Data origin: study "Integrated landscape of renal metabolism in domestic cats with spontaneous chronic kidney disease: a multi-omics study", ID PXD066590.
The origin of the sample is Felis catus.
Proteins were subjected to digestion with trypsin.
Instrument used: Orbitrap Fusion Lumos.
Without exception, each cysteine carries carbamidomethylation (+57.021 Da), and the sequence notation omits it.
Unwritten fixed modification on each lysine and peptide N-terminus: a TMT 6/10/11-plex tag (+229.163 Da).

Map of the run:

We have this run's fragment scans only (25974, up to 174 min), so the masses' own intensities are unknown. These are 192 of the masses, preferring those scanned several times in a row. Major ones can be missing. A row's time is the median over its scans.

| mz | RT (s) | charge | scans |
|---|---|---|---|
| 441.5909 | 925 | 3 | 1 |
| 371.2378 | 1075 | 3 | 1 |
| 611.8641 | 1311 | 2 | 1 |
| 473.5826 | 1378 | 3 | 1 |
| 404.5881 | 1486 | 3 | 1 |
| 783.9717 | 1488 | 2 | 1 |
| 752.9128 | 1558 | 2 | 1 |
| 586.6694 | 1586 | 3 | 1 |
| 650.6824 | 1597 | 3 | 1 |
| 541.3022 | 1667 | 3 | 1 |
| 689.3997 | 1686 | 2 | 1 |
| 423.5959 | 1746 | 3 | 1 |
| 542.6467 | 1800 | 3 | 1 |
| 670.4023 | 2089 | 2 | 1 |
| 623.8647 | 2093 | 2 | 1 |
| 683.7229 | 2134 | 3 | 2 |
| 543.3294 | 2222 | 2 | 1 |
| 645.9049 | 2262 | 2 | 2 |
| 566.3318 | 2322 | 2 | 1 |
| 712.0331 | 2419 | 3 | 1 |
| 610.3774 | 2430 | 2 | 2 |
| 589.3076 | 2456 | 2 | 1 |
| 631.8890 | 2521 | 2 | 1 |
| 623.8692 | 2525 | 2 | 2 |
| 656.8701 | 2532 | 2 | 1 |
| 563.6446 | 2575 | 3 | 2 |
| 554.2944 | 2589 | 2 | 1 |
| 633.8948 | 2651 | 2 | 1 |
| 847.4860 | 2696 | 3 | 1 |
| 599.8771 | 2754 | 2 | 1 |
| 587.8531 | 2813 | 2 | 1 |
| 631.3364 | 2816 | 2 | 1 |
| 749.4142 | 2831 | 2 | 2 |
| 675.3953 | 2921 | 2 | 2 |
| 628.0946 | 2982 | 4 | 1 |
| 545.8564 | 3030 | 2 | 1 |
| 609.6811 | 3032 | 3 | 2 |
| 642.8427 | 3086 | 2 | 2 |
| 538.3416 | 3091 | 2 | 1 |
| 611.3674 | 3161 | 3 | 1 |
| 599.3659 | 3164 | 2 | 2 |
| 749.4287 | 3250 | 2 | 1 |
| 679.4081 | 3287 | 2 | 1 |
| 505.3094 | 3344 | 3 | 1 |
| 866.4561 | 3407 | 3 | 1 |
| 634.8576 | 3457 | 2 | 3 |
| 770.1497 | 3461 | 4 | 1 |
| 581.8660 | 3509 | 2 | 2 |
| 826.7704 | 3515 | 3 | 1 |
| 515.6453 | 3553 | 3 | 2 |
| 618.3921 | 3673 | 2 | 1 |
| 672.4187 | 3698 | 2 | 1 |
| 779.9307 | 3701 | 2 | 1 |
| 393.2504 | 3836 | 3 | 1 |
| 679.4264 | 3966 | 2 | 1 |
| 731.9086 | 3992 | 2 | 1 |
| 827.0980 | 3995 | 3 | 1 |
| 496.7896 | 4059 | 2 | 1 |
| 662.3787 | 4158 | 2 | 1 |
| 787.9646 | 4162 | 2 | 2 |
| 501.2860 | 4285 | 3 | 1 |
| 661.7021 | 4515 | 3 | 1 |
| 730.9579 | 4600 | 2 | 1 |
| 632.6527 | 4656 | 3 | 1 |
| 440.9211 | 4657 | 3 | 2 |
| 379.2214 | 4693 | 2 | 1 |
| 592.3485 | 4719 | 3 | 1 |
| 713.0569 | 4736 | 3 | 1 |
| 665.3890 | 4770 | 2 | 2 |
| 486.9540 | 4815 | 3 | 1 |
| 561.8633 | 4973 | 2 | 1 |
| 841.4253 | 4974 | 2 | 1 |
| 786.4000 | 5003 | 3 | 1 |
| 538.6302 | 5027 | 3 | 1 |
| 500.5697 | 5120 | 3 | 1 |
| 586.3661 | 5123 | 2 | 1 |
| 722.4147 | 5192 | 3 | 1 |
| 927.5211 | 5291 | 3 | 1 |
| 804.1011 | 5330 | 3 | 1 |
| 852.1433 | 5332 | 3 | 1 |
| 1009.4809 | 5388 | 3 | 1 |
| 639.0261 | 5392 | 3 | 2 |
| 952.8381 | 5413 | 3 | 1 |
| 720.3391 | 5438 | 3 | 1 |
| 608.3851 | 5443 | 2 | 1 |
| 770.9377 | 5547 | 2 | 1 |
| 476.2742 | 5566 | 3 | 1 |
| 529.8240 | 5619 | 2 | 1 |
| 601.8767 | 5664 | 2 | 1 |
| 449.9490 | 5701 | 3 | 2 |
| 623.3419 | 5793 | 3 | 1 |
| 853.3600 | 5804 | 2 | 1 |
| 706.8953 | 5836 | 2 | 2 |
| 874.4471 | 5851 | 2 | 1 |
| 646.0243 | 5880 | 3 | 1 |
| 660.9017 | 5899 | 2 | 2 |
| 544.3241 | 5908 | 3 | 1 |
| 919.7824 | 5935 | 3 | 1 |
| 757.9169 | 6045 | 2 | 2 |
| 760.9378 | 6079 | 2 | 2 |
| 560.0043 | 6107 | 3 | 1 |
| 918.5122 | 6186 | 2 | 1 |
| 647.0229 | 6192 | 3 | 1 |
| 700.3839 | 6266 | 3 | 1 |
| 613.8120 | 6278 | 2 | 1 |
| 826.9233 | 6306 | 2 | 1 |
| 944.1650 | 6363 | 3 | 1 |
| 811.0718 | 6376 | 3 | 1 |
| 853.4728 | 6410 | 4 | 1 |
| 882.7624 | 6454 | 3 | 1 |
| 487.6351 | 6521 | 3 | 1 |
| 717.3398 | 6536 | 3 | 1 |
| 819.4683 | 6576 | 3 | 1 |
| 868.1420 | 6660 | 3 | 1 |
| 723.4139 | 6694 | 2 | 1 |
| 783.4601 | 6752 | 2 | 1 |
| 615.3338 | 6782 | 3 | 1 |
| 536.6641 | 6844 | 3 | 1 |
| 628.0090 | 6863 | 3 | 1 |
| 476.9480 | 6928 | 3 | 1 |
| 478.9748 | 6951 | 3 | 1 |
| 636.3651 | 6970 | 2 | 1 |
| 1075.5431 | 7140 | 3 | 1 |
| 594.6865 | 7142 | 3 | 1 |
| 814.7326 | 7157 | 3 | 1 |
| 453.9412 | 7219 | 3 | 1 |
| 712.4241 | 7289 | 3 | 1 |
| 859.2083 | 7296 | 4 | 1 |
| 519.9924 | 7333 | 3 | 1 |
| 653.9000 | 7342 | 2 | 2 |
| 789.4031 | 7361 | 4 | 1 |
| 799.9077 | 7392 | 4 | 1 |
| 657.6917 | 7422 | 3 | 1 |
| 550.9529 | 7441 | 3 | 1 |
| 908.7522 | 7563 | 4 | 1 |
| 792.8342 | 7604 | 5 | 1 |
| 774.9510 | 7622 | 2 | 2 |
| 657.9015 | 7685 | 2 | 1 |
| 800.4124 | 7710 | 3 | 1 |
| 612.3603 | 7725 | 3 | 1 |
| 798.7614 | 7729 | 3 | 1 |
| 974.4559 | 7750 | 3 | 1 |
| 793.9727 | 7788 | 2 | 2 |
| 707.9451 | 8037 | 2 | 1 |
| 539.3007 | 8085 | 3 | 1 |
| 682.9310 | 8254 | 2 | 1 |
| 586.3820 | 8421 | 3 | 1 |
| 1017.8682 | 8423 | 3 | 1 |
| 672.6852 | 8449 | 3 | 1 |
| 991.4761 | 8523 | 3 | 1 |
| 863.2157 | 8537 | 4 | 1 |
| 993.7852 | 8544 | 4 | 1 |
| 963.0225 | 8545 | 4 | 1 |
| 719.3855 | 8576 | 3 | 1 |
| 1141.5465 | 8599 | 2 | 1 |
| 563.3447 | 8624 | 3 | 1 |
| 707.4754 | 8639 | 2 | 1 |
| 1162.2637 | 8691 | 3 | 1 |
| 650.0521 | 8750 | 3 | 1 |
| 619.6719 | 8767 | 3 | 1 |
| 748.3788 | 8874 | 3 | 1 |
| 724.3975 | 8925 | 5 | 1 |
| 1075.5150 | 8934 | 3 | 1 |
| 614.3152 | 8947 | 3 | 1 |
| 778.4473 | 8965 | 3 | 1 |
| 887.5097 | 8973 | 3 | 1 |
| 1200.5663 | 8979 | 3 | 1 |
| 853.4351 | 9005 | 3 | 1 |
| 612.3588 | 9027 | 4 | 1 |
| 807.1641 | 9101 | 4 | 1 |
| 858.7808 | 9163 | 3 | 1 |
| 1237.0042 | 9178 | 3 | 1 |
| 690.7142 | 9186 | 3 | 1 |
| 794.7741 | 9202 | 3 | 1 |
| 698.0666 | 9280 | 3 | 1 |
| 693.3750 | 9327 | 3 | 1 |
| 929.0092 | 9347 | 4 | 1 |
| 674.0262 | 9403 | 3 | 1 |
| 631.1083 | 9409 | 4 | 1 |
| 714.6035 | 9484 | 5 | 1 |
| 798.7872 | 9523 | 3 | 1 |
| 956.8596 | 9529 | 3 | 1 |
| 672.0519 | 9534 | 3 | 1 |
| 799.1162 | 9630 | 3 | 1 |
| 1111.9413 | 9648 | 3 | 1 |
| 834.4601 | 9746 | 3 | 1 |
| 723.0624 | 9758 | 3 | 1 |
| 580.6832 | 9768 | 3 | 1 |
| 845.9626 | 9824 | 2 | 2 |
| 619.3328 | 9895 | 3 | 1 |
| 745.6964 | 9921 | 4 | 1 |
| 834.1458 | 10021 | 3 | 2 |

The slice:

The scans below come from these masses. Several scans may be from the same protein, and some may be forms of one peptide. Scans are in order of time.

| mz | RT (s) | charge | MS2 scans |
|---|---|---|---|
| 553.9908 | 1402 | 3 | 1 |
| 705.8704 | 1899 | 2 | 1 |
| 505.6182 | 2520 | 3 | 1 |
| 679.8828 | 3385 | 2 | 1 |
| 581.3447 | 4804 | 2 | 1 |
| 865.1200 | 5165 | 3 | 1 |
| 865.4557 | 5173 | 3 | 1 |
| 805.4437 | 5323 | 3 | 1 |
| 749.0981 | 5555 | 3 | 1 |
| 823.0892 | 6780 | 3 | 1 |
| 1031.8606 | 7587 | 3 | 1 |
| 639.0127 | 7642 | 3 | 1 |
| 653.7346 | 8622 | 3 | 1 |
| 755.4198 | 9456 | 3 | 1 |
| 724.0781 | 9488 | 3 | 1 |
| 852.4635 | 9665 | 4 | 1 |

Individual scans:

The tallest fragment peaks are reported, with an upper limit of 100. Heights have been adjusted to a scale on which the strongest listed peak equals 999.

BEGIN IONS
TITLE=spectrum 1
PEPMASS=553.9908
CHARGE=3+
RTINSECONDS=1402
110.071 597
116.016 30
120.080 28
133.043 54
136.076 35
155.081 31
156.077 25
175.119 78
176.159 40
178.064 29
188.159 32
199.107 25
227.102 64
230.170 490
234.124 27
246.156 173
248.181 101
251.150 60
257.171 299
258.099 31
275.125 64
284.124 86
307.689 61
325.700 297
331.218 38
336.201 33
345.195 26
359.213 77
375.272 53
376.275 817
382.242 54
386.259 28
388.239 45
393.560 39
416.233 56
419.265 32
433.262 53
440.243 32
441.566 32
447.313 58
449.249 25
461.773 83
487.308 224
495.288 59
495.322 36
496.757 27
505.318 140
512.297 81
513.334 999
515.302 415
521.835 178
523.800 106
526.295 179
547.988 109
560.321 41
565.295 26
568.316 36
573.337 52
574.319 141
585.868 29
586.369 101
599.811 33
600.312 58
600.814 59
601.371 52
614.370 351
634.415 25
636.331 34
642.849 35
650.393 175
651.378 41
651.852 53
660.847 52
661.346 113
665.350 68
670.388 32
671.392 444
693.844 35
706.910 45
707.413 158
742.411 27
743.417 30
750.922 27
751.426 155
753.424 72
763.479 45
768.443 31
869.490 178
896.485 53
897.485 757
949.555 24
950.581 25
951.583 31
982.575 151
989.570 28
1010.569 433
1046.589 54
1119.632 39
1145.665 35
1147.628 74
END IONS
Candidate peptides:
1) EGVVGPELHHK, 99%
Protein: Plectin (PYGM, A0ABI7VTX6)
Fragment assignments: imm H (110.071) | GP internal (155.081) | PE-28 internal (199.107) | PE internal (227.102) | cleaved tag (230.170) | LH internal (251.150) | y2^2 (257.171) | HH internal (275.125) | GPE internal (284.124) | y3^2 (325.700) | a1 (331.218) | b1 (359.213) | y1 (376.275) | y4^2 (382.242) | a2 (388.239) | b2 (416.233) | a3 (487.308) | y6^2 (495.288) | y2-18 (495.322) | y2 (513.334) | b3 (515.302) | y7^2 (523.800) | precursor-18^3 (547.988) | y8^2 (573.337) | b9^2 (574.319) | b4 (614.370) | b10^2 (642.849) | y3 (650.393) | y10^2 (651.378) | b5 (671.392) | y4 (763.479) | b6 (768.443) | a7 (869.490) | b7 (897.485) | a8 (982.575) | y6 (989.570) | b8 (1010.569) | y7 (1046.589) | a9 (1119.632) | y8 (1145.665) | b9 (1147.628)

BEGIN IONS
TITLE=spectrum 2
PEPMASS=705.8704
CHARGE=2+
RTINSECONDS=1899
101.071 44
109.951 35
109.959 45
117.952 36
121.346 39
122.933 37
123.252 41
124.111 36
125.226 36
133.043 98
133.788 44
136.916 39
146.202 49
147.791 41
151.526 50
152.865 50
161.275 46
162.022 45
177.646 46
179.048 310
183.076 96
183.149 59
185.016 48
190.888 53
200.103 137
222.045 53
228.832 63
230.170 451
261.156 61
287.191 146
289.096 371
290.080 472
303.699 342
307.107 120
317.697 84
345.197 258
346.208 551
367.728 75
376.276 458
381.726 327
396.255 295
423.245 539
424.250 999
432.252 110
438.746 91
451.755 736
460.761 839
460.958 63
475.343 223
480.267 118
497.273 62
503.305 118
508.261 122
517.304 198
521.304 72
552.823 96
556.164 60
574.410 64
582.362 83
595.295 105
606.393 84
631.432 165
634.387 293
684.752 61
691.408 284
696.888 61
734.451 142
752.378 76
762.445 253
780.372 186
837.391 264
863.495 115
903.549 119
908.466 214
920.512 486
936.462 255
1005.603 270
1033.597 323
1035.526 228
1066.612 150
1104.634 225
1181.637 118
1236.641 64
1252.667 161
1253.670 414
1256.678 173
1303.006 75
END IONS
Candidate peptides:
1) GHPLGATGLAQC, 99%
Protein: Sterol carrier protein 2 (SCP2, A0ABI7ZBT2)
Fragment assignments: imm Q (101.071) | imm C(cam) (133.043) | y1 (179.048) | AQ internal (200.103) | cleaved tag (230.170) | b1 (287.191) | y2-18 (289.096) | y2-17 (290.080) | y2 (307.107) | b6^2 (381.726) | a2 (396.255) | b7-18^2 (423.245) | b2 (424.250) | b7^2 (432.252) | b8-18^2 (451.755) | b8^2 (460.761) | PLGATG internal (497.273) | b9^2 (517.304) | b3 (521.304) | b10^2 (552.823) | a4 (606.393) | b4 (634.387) | b5 (691.408) | a6 (734.451) | b6 (762.445) | b7 (863.495) | b8 (920.512) | a9 (1005.603) | b9 (1033.597) | b10 (1104.634)

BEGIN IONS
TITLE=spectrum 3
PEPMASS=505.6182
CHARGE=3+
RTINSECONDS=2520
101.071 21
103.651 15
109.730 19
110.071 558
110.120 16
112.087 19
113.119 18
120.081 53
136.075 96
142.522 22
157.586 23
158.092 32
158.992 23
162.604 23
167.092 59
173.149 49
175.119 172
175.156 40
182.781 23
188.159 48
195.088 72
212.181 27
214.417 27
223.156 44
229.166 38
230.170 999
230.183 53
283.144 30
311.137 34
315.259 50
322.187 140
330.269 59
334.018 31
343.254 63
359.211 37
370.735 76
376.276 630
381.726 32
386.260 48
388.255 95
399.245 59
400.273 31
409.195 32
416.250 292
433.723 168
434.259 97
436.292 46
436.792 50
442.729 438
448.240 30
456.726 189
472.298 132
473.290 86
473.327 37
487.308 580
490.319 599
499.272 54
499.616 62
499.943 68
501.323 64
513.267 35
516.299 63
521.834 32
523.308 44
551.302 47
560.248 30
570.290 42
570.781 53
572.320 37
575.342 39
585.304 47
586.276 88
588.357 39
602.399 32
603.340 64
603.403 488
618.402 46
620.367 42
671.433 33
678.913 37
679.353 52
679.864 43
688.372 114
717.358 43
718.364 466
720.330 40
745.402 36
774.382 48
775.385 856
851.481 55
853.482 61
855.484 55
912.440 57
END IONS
Candidate peptides:
1) LEMDGHLNK, 99%
Protein: 45 kDa calcium-binding protein (SDF4, A0ABI7Z9B6)
Fragment assignments: imm H (110.071) | GH-28 internal (167.092) | GH internal (195.088) | cleaved tag (230.170) | a1 (315.259) | b1 (343.254) | y4^2 (370.735) | y1 (376.276) | y5^2 (399.245) | b6^2 (456.726) | b2 (472.298) | y2-17 (473.290) | y2 (490.319) | precursor-18^3 (499.616) | precursor-17^3 (499.943) | b7^2 (513.267) | b8^2 (570.290) | a3 (575.342) | b3 (603.340) | y3 (603.403) | b4 (718.364) | b5 (775.385) | b6 (912.440)

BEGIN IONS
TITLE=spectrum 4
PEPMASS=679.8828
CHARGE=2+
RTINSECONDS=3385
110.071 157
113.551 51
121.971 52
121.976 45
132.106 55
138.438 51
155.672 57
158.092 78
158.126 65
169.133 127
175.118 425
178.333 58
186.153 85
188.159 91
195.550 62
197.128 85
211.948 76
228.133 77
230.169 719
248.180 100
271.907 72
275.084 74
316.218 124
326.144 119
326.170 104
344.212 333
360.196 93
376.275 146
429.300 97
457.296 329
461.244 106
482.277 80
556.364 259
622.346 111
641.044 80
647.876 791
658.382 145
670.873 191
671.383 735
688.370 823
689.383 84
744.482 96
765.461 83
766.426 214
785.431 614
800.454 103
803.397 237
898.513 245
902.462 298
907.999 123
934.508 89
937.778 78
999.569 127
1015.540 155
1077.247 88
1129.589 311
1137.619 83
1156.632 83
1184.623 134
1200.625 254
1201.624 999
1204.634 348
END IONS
Candidate peptides:
1) NLVDNITGQR, 99%
Protein: Plectin (PYGM, A0ABI7VTX6)
Fragment assignments: y1-17 (158.092) | y1 (175.118) | NI internal (228.133) | cleaved tag (230.169) | a1 (316.218) | b1 (344.212) | y3 (360.196) | a2 (429.300) | b2 (457.296) | y4 (461.244) | b3 (556.364) | precursor-18^2 (670.873) | b4 (671.383) | y6 (688.370) | b5 (785.431) | y7 (803.397) | b6 (898.513) | y8 (902.462) | b7 (999.569) | y9 (1015.540)

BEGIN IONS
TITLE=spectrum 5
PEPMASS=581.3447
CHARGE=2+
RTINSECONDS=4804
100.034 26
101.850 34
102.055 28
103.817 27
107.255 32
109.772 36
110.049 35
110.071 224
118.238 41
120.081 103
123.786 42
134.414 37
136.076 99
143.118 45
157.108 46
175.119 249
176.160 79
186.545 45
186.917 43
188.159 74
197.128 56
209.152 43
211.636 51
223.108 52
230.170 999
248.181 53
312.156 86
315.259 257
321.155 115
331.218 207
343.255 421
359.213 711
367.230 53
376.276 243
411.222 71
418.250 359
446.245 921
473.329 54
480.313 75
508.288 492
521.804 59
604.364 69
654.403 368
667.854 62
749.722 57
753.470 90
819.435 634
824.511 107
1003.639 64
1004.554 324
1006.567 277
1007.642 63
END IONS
Candidate peptides:
1) LPVDVAYR, 98%
Protein: Plectin (PYGM, A0ABI7VTX6)
Fragment assignments: imm Y (136.076) | y1-18 (157.108) | y1 (175.119) | cleaved tag (230.170) | PVD internal (312.156) | a1 (315.259) | y2-17 (321.155) | b1 (343.255) | PVDV internal (411.222) | y4 (508.288) | b4 (654.403) | b5 (753.470) | y7 (819.435) | b6 (824.511)

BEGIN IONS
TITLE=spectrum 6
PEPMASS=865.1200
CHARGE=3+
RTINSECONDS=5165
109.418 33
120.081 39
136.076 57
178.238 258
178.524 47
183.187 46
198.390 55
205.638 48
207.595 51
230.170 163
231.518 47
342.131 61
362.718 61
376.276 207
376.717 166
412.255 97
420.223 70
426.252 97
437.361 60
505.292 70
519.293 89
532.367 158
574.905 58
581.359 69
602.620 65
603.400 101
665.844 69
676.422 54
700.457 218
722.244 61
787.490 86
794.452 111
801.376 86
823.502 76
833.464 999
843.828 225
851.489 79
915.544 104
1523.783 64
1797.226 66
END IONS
Candidate peptides:
1) TLHGNVWYEEGYGASPAGVK, 99%
Protein: Vacuolar protein sorting 13 homolog A (VPS13A, A0ABI7YWS2)
Fragment assignments: imm Y (136.076) | cleaved tag (230.170) | y1 (376.276) | b5^2 (376.717) | b6^2 (426.252) | b7^2 (519.293) | y3 (532.367) | b3 (581.359) | y4 (603.400) | y5 (700.457) | y6 (787.490) | a6 (823.502) | b6 (851.489) | y8 (915.544)

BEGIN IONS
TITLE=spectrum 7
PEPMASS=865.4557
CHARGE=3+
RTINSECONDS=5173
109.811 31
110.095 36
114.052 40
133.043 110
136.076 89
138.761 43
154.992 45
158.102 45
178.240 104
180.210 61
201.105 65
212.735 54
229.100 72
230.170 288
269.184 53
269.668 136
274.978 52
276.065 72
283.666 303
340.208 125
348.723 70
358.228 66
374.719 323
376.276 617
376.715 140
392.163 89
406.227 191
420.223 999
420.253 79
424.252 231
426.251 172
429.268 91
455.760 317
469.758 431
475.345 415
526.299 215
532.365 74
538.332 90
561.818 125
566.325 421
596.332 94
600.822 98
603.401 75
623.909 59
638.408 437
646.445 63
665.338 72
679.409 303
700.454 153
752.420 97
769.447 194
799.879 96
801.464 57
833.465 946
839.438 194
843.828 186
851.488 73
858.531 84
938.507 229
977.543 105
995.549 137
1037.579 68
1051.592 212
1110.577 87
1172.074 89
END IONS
Candidate peptides:
1) TLHGNVWYEEGYGASPAGVK with an M+1 precursor, 99%
Protein: Vacuolar protein sorting 13 homolog A (VPS13A, A0ABI7YWS2)
Fragment assignments: imm Y (136.076) | cleaved tag (230.170) | y1 (376.276) | b5^2 (376.715) | b6^2 (426.251) | y2 (475.345) | y3 (532.365) | b8^2 (600.822) | y4 (603.401) | b9^2 (665.338) | y5 (700.454) | b5 (752.420) | b6 (851.488) | y7 (858.531) | b7 (1037.579)

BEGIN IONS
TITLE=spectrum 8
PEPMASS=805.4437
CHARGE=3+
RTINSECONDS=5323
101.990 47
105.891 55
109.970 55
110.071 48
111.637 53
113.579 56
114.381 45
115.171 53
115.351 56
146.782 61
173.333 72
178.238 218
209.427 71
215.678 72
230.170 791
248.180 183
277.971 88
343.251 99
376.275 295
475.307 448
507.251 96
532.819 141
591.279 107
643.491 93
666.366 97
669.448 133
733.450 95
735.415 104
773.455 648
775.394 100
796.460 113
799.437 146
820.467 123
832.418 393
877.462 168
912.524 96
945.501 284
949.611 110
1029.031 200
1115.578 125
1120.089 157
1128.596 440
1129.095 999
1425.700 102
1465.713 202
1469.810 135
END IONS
Candidate peptides:
1) GSGCLAGIYLEDSKEK, 90%
Protein: Plectin (PYGM, A0ABI7VTX6)
Fragment assignments: cleaved tag (230.170) | y1 (376.275) | y4^2 (475.307) | y5^2 (532.819) | b4 (591.279) | y8^2 (735.415) | b6 (775.394) | precursor-18^3 (799.437) | y10^2 (820.467) | b7 (832.418) | y12^2 (912.524) | b8 (945.501) | y4 (949.611) | b12 (1465.713) | y8 (1469.810)

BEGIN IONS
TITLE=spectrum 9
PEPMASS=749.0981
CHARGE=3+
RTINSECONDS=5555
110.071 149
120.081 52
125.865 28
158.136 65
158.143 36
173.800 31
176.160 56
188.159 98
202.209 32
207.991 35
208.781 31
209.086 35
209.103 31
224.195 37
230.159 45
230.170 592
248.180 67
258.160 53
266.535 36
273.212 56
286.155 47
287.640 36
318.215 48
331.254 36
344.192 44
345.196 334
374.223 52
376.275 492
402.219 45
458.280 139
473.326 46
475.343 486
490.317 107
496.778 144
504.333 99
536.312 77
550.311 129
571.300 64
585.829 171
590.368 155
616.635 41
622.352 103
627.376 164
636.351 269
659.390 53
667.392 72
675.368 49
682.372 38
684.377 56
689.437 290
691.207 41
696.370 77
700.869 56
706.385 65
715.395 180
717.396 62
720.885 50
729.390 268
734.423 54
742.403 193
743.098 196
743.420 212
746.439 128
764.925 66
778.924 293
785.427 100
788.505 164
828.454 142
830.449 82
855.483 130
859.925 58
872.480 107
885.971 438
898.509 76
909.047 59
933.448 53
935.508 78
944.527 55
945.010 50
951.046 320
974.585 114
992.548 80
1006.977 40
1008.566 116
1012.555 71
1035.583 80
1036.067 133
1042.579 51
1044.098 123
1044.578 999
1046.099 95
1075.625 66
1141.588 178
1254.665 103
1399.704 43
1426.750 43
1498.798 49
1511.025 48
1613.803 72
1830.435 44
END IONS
Candidate peptides:
1) DGPGGKEATWVVDVK, 99%
Protein: Sterol carrier protein 2 (SCP2, A0ABI7ZBT2)
Fragment assignments: cleaved tag (230.170) | WV-28 internal (258.160) | WV internal (286.155) | b1 (345.196) | a2 (374.223) | y1 (376.275) | b2 (402.219) | y2 (475.343) | b7^2 (550.311) | b8^2 (585.829) | y3 (590.368) | b9^2 (636.351) | KEAT internal (659.390) | y4 (689.437) | b10-17^2 (720.885) | b10^2 (729.390) | precursor-18^3 (743.098) | precursor-17^3 (743.420) | b11^2 (778.924) | y5 (788.505) | b12^2 (828.454) | b13^2 (885.971) | b14^2 (935.508) | y14^2 (951.046) | y6 (974.585) | y7 (1075.625) | b9-17 (1254.665)

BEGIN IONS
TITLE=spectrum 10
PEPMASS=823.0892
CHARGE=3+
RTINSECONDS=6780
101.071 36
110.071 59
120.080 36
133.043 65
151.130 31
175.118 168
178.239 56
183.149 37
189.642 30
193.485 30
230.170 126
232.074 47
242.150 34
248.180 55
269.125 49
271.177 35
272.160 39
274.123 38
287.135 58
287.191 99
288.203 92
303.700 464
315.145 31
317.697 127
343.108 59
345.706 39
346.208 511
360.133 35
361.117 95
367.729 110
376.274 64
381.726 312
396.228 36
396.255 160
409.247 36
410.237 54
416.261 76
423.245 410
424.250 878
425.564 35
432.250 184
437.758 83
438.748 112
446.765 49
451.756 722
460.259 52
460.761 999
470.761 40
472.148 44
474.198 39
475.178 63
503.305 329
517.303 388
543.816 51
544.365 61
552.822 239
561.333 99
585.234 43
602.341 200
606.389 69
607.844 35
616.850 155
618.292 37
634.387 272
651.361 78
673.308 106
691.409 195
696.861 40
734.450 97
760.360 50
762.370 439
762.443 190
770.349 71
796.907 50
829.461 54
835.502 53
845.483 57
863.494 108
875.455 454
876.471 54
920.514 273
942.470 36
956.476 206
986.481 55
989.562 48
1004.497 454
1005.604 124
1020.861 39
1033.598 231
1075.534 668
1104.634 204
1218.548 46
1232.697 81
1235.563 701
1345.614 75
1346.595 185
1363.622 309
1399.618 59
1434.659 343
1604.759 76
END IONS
Compared with scan 2, this peptide measures about 1056.52 Da heavier. Recurring here: that scan's b7, b7^2, b8, b8^2, b9, b9^2, b10 and b10^2. Moved by the same mass: that scan's y1 to 1235.563 (y9 here), y2 to 1363.622 (y10 here).
Candidate peptides:
1) GHPLGATGLAQCAELCWQLR, 99%
Protein: Sterol carrier protein 2 (SCP2, A0ABI7ZBT2)
Fragment assignments: imm Q (101.071) | imm H (110.071) | imm C(cam) (133.043) | y1 (175.118) | cleaved tag (230.170) | CA internal (232.074) | QL internal (242.150) | y2-17 (271.177) | TGL internal (272.160) | LC internal (274.123) | GATG internal (287.135) | b1 (287.191) | y2 (288.203) | WQ internal (315.145) | b4^2 (317.697) | CAE-18 internal (343.108) | b5^2 (346.208) | AQC internal (360.133) | CAE internal (361.117) | b6^2 (381.726) | a2 (396.255) | y3 (416.261) | b7-18^2 (423.245) | b2 (424.250) | b7^2 (432.250) | b8-18^2 (451.756) | b8^2 (460.761) | CAEL internal (474.198) | CWQ internal (475.178) | b9^2 (517.303) | b10-18^2 (543.816) | b10^2 (552.822) | y4 (602.341) | a4 (606.389) | b11-18^2 (607.844) | b11^2 (616.850) | b4 (634.387) | y10-18^2 (673.308) | b5 (691.409) | b12^2 (696.861) | a6 (734.450) | y5 (762.370) | b6 (762.443) | b14^2 (796.907) | a7 (835.502) | b7-18 (845.483) | b7 (863.494) | y6 (875.455) | b8 (920.514) | y7-18 (986.481) | y7 (1004.497) | a9 (1005.604) | b9 (1033.598) | y8 (1075.534) | b10 (1104.634) | y9-17 (1218.548) | b11 (1232.697) | y9 (1235.563) | y10-18 (1345.614) | y10-17 (1346.595) | y10 (1363.622) | y11 (1434.659) | y13 (1604.759)

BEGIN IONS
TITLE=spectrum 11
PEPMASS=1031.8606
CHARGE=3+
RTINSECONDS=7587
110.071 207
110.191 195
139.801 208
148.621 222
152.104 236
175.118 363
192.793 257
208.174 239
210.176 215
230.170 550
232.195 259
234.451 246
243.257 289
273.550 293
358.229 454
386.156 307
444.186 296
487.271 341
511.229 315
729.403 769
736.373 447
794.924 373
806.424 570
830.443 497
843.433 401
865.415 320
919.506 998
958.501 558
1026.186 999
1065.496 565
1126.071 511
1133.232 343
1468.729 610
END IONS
Candidate peptides:
1) QLQEDKEQMAQQLAEETQGFQR, 90%
Protein: Plectin (PYGM, A0ABI7VTX6)
Fragment assignments: y1 (175.118) | cleaved tag (230.170) | b1 (358.229) | b8^2 (729.403) | y6 (736.373) | b9^2 (794.924) | b10^2 (830.443) | b5 (843.433) | y7 (865.415) | b12^2 (958.501) | precursor-17^3 (1026.186) | y9 (1065.496) | y17^2 (1126.071)

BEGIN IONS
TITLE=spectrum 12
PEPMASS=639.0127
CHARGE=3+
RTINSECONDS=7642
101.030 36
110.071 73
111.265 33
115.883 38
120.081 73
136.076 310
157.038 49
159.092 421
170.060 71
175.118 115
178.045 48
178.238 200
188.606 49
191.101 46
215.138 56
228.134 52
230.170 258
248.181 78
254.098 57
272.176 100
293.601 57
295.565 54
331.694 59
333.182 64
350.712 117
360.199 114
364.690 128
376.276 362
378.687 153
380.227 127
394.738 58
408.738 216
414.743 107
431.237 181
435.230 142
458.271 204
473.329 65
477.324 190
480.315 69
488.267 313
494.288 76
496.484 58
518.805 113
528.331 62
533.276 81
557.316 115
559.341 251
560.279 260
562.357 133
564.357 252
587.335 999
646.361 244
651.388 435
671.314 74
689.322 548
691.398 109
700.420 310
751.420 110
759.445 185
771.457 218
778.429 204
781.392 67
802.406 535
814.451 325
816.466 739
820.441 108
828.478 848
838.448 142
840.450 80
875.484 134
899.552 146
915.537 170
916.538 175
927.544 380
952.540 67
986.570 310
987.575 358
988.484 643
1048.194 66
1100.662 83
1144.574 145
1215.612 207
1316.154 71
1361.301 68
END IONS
Candidate peptides:
1) GSNVIAGVWLEEAGQR, 99%
Protein: Plectin (PYGM, A0ABI7VTX6)
Fragment assignments: imm W (159.092) | y1 (175.118) | AGV internal (228.134) | cleaved tag (230.170) | y3 (360.199) | y4 (431.237) | b3 (488.267) | a4 (559.341) | y5 (560.279) | b4 (587.335) | y6-18 (671.314) | y6 (689.322) | b5 (700.420) | b6 (771.457) | y7 (802.406) | b7 (828.478) | a8 (899.552) | b8 (927.544) | y8 (988.484) | y10 (1144.574) | y11 (1215.612)
Apparently also in the isolation window: ESSIIGVALYSSTK, 3+, precursor 638.37. Ions: y1 (376.276) | y2 (477.324) | b3 (533.276) | y3 (564.357) | b4 (646.361) | y4 (651.388) | b5 (759.445) | y5 (814.451) | b6 (816.466) | b7 (915.537) | b8 (986.570)

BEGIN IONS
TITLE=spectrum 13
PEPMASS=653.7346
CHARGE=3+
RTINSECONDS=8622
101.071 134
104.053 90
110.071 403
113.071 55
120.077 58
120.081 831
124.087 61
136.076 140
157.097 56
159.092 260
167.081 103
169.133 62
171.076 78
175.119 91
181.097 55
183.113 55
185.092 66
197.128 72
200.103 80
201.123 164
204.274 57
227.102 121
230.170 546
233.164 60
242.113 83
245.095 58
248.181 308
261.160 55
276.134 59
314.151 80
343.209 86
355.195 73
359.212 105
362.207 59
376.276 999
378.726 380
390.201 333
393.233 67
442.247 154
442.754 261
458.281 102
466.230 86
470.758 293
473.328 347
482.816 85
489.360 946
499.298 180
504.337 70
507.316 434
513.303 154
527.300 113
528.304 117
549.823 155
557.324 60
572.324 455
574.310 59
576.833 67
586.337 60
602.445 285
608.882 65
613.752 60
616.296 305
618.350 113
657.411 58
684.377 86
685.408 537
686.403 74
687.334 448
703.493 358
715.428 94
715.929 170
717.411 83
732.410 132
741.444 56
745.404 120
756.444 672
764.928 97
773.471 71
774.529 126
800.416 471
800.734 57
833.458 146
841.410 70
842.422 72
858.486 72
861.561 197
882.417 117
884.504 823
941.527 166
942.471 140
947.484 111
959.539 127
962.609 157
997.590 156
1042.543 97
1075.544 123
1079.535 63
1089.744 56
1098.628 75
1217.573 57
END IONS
Candidate peptides:
1) EVNLAQLTSATLIK, 99%
Protein: Vacuolar protein sorting 13 homolog A (VPS13A, A0ABI7YWS2)
Fragment assignments: imm Q (101.071) | cleaved tag (230.170) | b1 (359.212) | y1 (376.276) | b2 (458.281) | y2 (489.360) | b3 (572.324) | y3 (602.445) | a4 (657.411) | b4 (685.408) | y4 (703.493) | b5 (756.444) | y5 (774.529) | y6 (861.561) | b6 (884.504) | y7 (962.609) | b7 (997.590) | b8 (1098.628)

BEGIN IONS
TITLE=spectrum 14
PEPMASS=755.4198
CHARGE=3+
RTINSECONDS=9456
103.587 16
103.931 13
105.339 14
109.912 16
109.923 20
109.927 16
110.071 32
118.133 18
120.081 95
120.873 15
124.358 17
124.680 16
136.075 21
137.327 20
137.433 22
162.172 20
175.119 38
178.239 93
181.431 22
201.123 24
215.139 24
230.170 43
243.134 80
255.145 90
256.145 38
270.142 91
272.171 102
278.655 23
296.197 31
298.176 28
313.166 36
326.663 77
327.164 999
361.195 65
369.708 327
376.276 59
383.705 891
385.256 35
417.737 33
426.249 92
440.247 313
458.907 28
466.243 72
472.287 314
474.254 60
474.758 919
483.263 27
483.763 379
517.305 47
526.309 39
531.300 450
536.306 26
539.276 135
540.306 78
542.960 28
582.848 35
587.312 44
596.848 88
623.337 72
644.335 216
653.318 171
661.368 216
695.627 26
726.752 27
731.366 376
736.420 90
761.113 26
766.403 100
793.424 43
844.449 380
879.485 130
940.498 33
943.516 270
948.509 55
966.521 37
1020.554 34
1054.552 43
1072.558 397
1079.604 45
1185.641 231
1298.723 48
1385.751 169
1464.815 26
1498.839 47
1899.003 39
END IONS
Candidate peptides:
1) DGHNLISLLEVLSGDSLPR, 99%
Protein: Plectin (PYGM, A0ABI7VTX6)
Fragment assignments: imm H (110.071) | y1 (175.119) | IS internal (201.123) | LE-28 internal (215.139) | cleaved tag (230.170) | LE internal (243.134) | y2-17 (255.145) | b3^2 (270.142) | y2 (272.171) | SLP internal (298.176) | b4^2 (327.164) | b5^2 (383.705) | y3 (385.256) | b6^2 (440.247) | y4 (472.287) | b7-18^2 (474.758) | b7^2 (483.763) | b8-18^2 (531.300) | b3 (539.276) | b8^2 (540.306) | y5 (587.312) | b9^2 (596.848) | y6 (644.335) | b4 (653.318) | b10^2 (661.368) | y7 (731.366) | b5 (766.403) | y8 (844.449) | b6 (879.485) | b16^2 (940.498) | y9 (943.516) | b7-18 (948.509) | b7 (966.521) | y10-18 (1054.552) | y10 (1072.558) | b8 (1079.604) | y11 (1185.641) | y12 (1298.723) | y13 (1385.751) | y14 (1498.839)

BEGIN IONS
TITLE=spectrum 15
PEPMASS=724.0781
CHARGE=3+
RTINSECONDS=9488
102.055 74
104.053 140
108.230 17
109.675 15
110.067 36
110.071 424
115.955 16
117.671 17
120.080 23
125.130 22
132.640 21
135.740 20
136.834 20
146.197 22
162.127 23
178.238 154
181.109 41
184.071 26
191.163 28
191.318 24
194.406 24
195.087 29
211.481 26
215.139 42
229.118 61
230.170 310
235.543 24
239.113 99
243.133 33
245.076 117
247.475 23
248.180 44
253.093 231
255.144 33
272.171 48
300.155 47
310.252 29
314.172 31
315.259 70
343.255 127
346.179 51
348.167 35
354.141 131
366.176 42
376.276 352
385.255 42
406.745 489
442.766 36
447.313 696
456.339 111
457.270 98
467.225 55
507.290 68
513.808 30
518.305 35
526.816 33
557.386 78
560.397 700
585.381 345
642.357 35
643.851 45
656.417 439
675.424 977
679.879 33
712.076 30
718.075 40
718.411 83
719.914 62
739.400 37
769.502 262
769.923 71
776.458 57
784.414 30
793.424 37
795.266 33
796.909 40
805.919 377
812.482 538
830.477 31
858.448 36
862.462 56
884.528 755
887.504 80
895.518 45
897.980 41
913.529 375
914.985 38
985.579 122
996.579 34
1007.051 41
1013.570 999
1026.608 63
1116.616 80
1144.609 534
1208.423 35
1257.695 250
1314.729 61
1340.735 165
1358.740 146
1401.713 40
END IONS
Candidate peptides:
1) LLEALDEMLTHDIAK, 99%
Protein: EH domain containing 2 (EHD2, A0ABI8ACV1)
Fragment assignments: imm E (102.055) | imm M (104.053) | imm H (110.071) | LT internal (215.139) | LD internal (229.118) | cleaved tag (230.170) | TH internal (239.113) | LE internal (243.133) | DE internal (245.076) | HD internal (253.093) | ALD internal (300.155) | LEA internal (314.172) | a1 (315.259) | b1 (343.255) | MLT internal (346.179) | THD internal (354.141) | HDI internal (366.176) | y1 (376.276) | y5^2 (406.745) | y2 (447.313) | b2 (456.339) | y6^2 (457.270) | LTHD internal (467.225) | y7^2 (513.808) | a3 (557.386) | y3 (560.397) | b3 (585.381) | y9^2 (643.851) | b4 (656.417) | y4 (675.424) | precursor-18^3 (718.075) | precursor-18^3+i (718.411) | b11-18^2 (739.400) | b5 (769.502) | y12-18^2 (784.414) | y12^2 (793.424) | b12-18^2 (796.909) | b12^2 (805.919) | y5 (812.482) | b13^2 (862.462) | b6 (884.528) | y6-18 (895.518) | b14^2 (897.980) | y6 (913.529) | a7 (985.579) | b7 (1013.570) | y7 (1026.608) | a8 (1116.616) | b8 (1144.609) | b9 (1257.695) | b10-18 (1340.735) | b10 (1358.740) | y10 (1401.713)

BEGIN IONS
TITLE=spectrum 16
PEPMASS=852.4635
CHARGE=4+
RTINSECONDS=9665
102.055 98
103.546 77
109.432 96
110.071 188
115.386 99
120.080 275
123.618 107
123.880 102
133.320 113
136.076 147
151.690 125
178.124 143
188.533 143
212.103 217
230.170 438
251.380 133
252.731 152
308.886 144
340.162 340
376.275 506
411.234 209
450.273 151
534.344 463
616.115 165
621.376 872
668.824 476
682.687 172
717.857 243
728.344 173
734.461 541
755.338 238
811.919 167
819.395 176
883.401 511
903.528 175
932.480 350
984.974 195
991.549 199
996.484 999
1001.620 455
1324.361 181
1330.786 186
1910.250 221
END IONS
Candidate peptides:
1) FM[Oxidation]CAQLPNQVLESISIIDTPGILSGTK, 90%
Protein: EH domain containing 2 (EHD2, A0ABI8ACV1)
Fragment assignments: imm E (102.055) | imm F (120.080) | PN internal (212.103) | cleaved tag (230.170) | PNQ internal (340.162) | y1 (376.275) | y3 (534.344) | y4 (621.376) | y5 (734.461) | b4 (755.338) | b5 (883.401) | b6-64 (932.480) | b6 (996.484) | y8 (1001.620) | y11 (1330.786)

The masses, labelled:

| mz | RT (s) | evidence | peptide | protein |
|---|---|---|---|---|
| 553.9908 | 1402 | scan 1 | EGVVGPELHHK | PYGM |
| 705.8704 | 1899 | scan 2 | GHPLGATGLAQC | SCP2 |
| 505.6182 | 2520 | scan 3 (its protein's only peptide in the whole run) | LEMDGHLNK | SDF4 (rests on one peptide) |
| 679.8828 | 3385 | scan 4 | NLVDNITGQR | PYGM |
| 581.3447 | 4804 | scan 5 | LPVDVAYR | PYGM |
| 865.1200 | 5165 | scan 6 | TLHGNVWYEEGYGASPAGVK | VPS13A |
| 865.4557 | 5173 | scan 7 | TLHGNVWYEEGYGASPAGVK with an M+1 precursor | VPS13A |
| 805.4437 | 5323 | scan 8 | GSGCLAGIYLEDSKEK | PYGM |
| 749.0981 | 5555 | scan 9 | DGPGGKEATWVVDVK | SCP2 |
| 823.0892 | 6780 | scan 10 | GHPLGATGLAQCAELCWQLR | SCP2 |
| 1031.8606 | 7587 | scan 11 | QLQEDKEQMAQQLAEETQGFQR | PYGM |
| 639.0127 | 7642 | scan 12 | GSNVIAGVWLEEAGQR | PYGM |
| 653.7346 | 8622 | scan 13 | EVNLAQLTSATLIK | VPS13A |
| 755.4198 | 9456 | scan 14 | DGHNLISLLEVLSGDSLPR | PYGM |
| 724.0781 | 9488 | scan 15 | LLEALDEMLTHDIAK | EHD2 |
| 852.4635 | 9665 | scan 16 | FM[Oxidation]CAQLPNQVLESISIIDTPGILSGTK | EHD2 |

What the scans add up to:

- Scans 1, 4, 5, 8, 11, 12 and 14: 7 peptides of Plectin (PYGM, A0ABI7VTX6). These scans cover residues 461-479, 2731-2752, 3142-3152, 3408-3423, 3739-3754, 3869-3876 and 4687-4696 of its 4933 residues.
- Scans 2, 9 and 10: 3 peptides of Sterol carrier protein 2 (SCP2, A0ABI7ZBT2). These scans cover residues 372-391 and 480-494 of its 562 residues.
- Scans 6, 7 and 13: 2 peptides of Vacuolar protein sorting 13 homolog A (VPS13A, A0ABI7YWS2). These scans cover residues 609-622 and 1332-1351 of its 3204 residues.
- Scans 15 and 16: 2 peptides of EH domain containing 2 (EHD2, A0ABI8ACV1). These scans cover residues 136-162 and 378-392 of its 543 residues.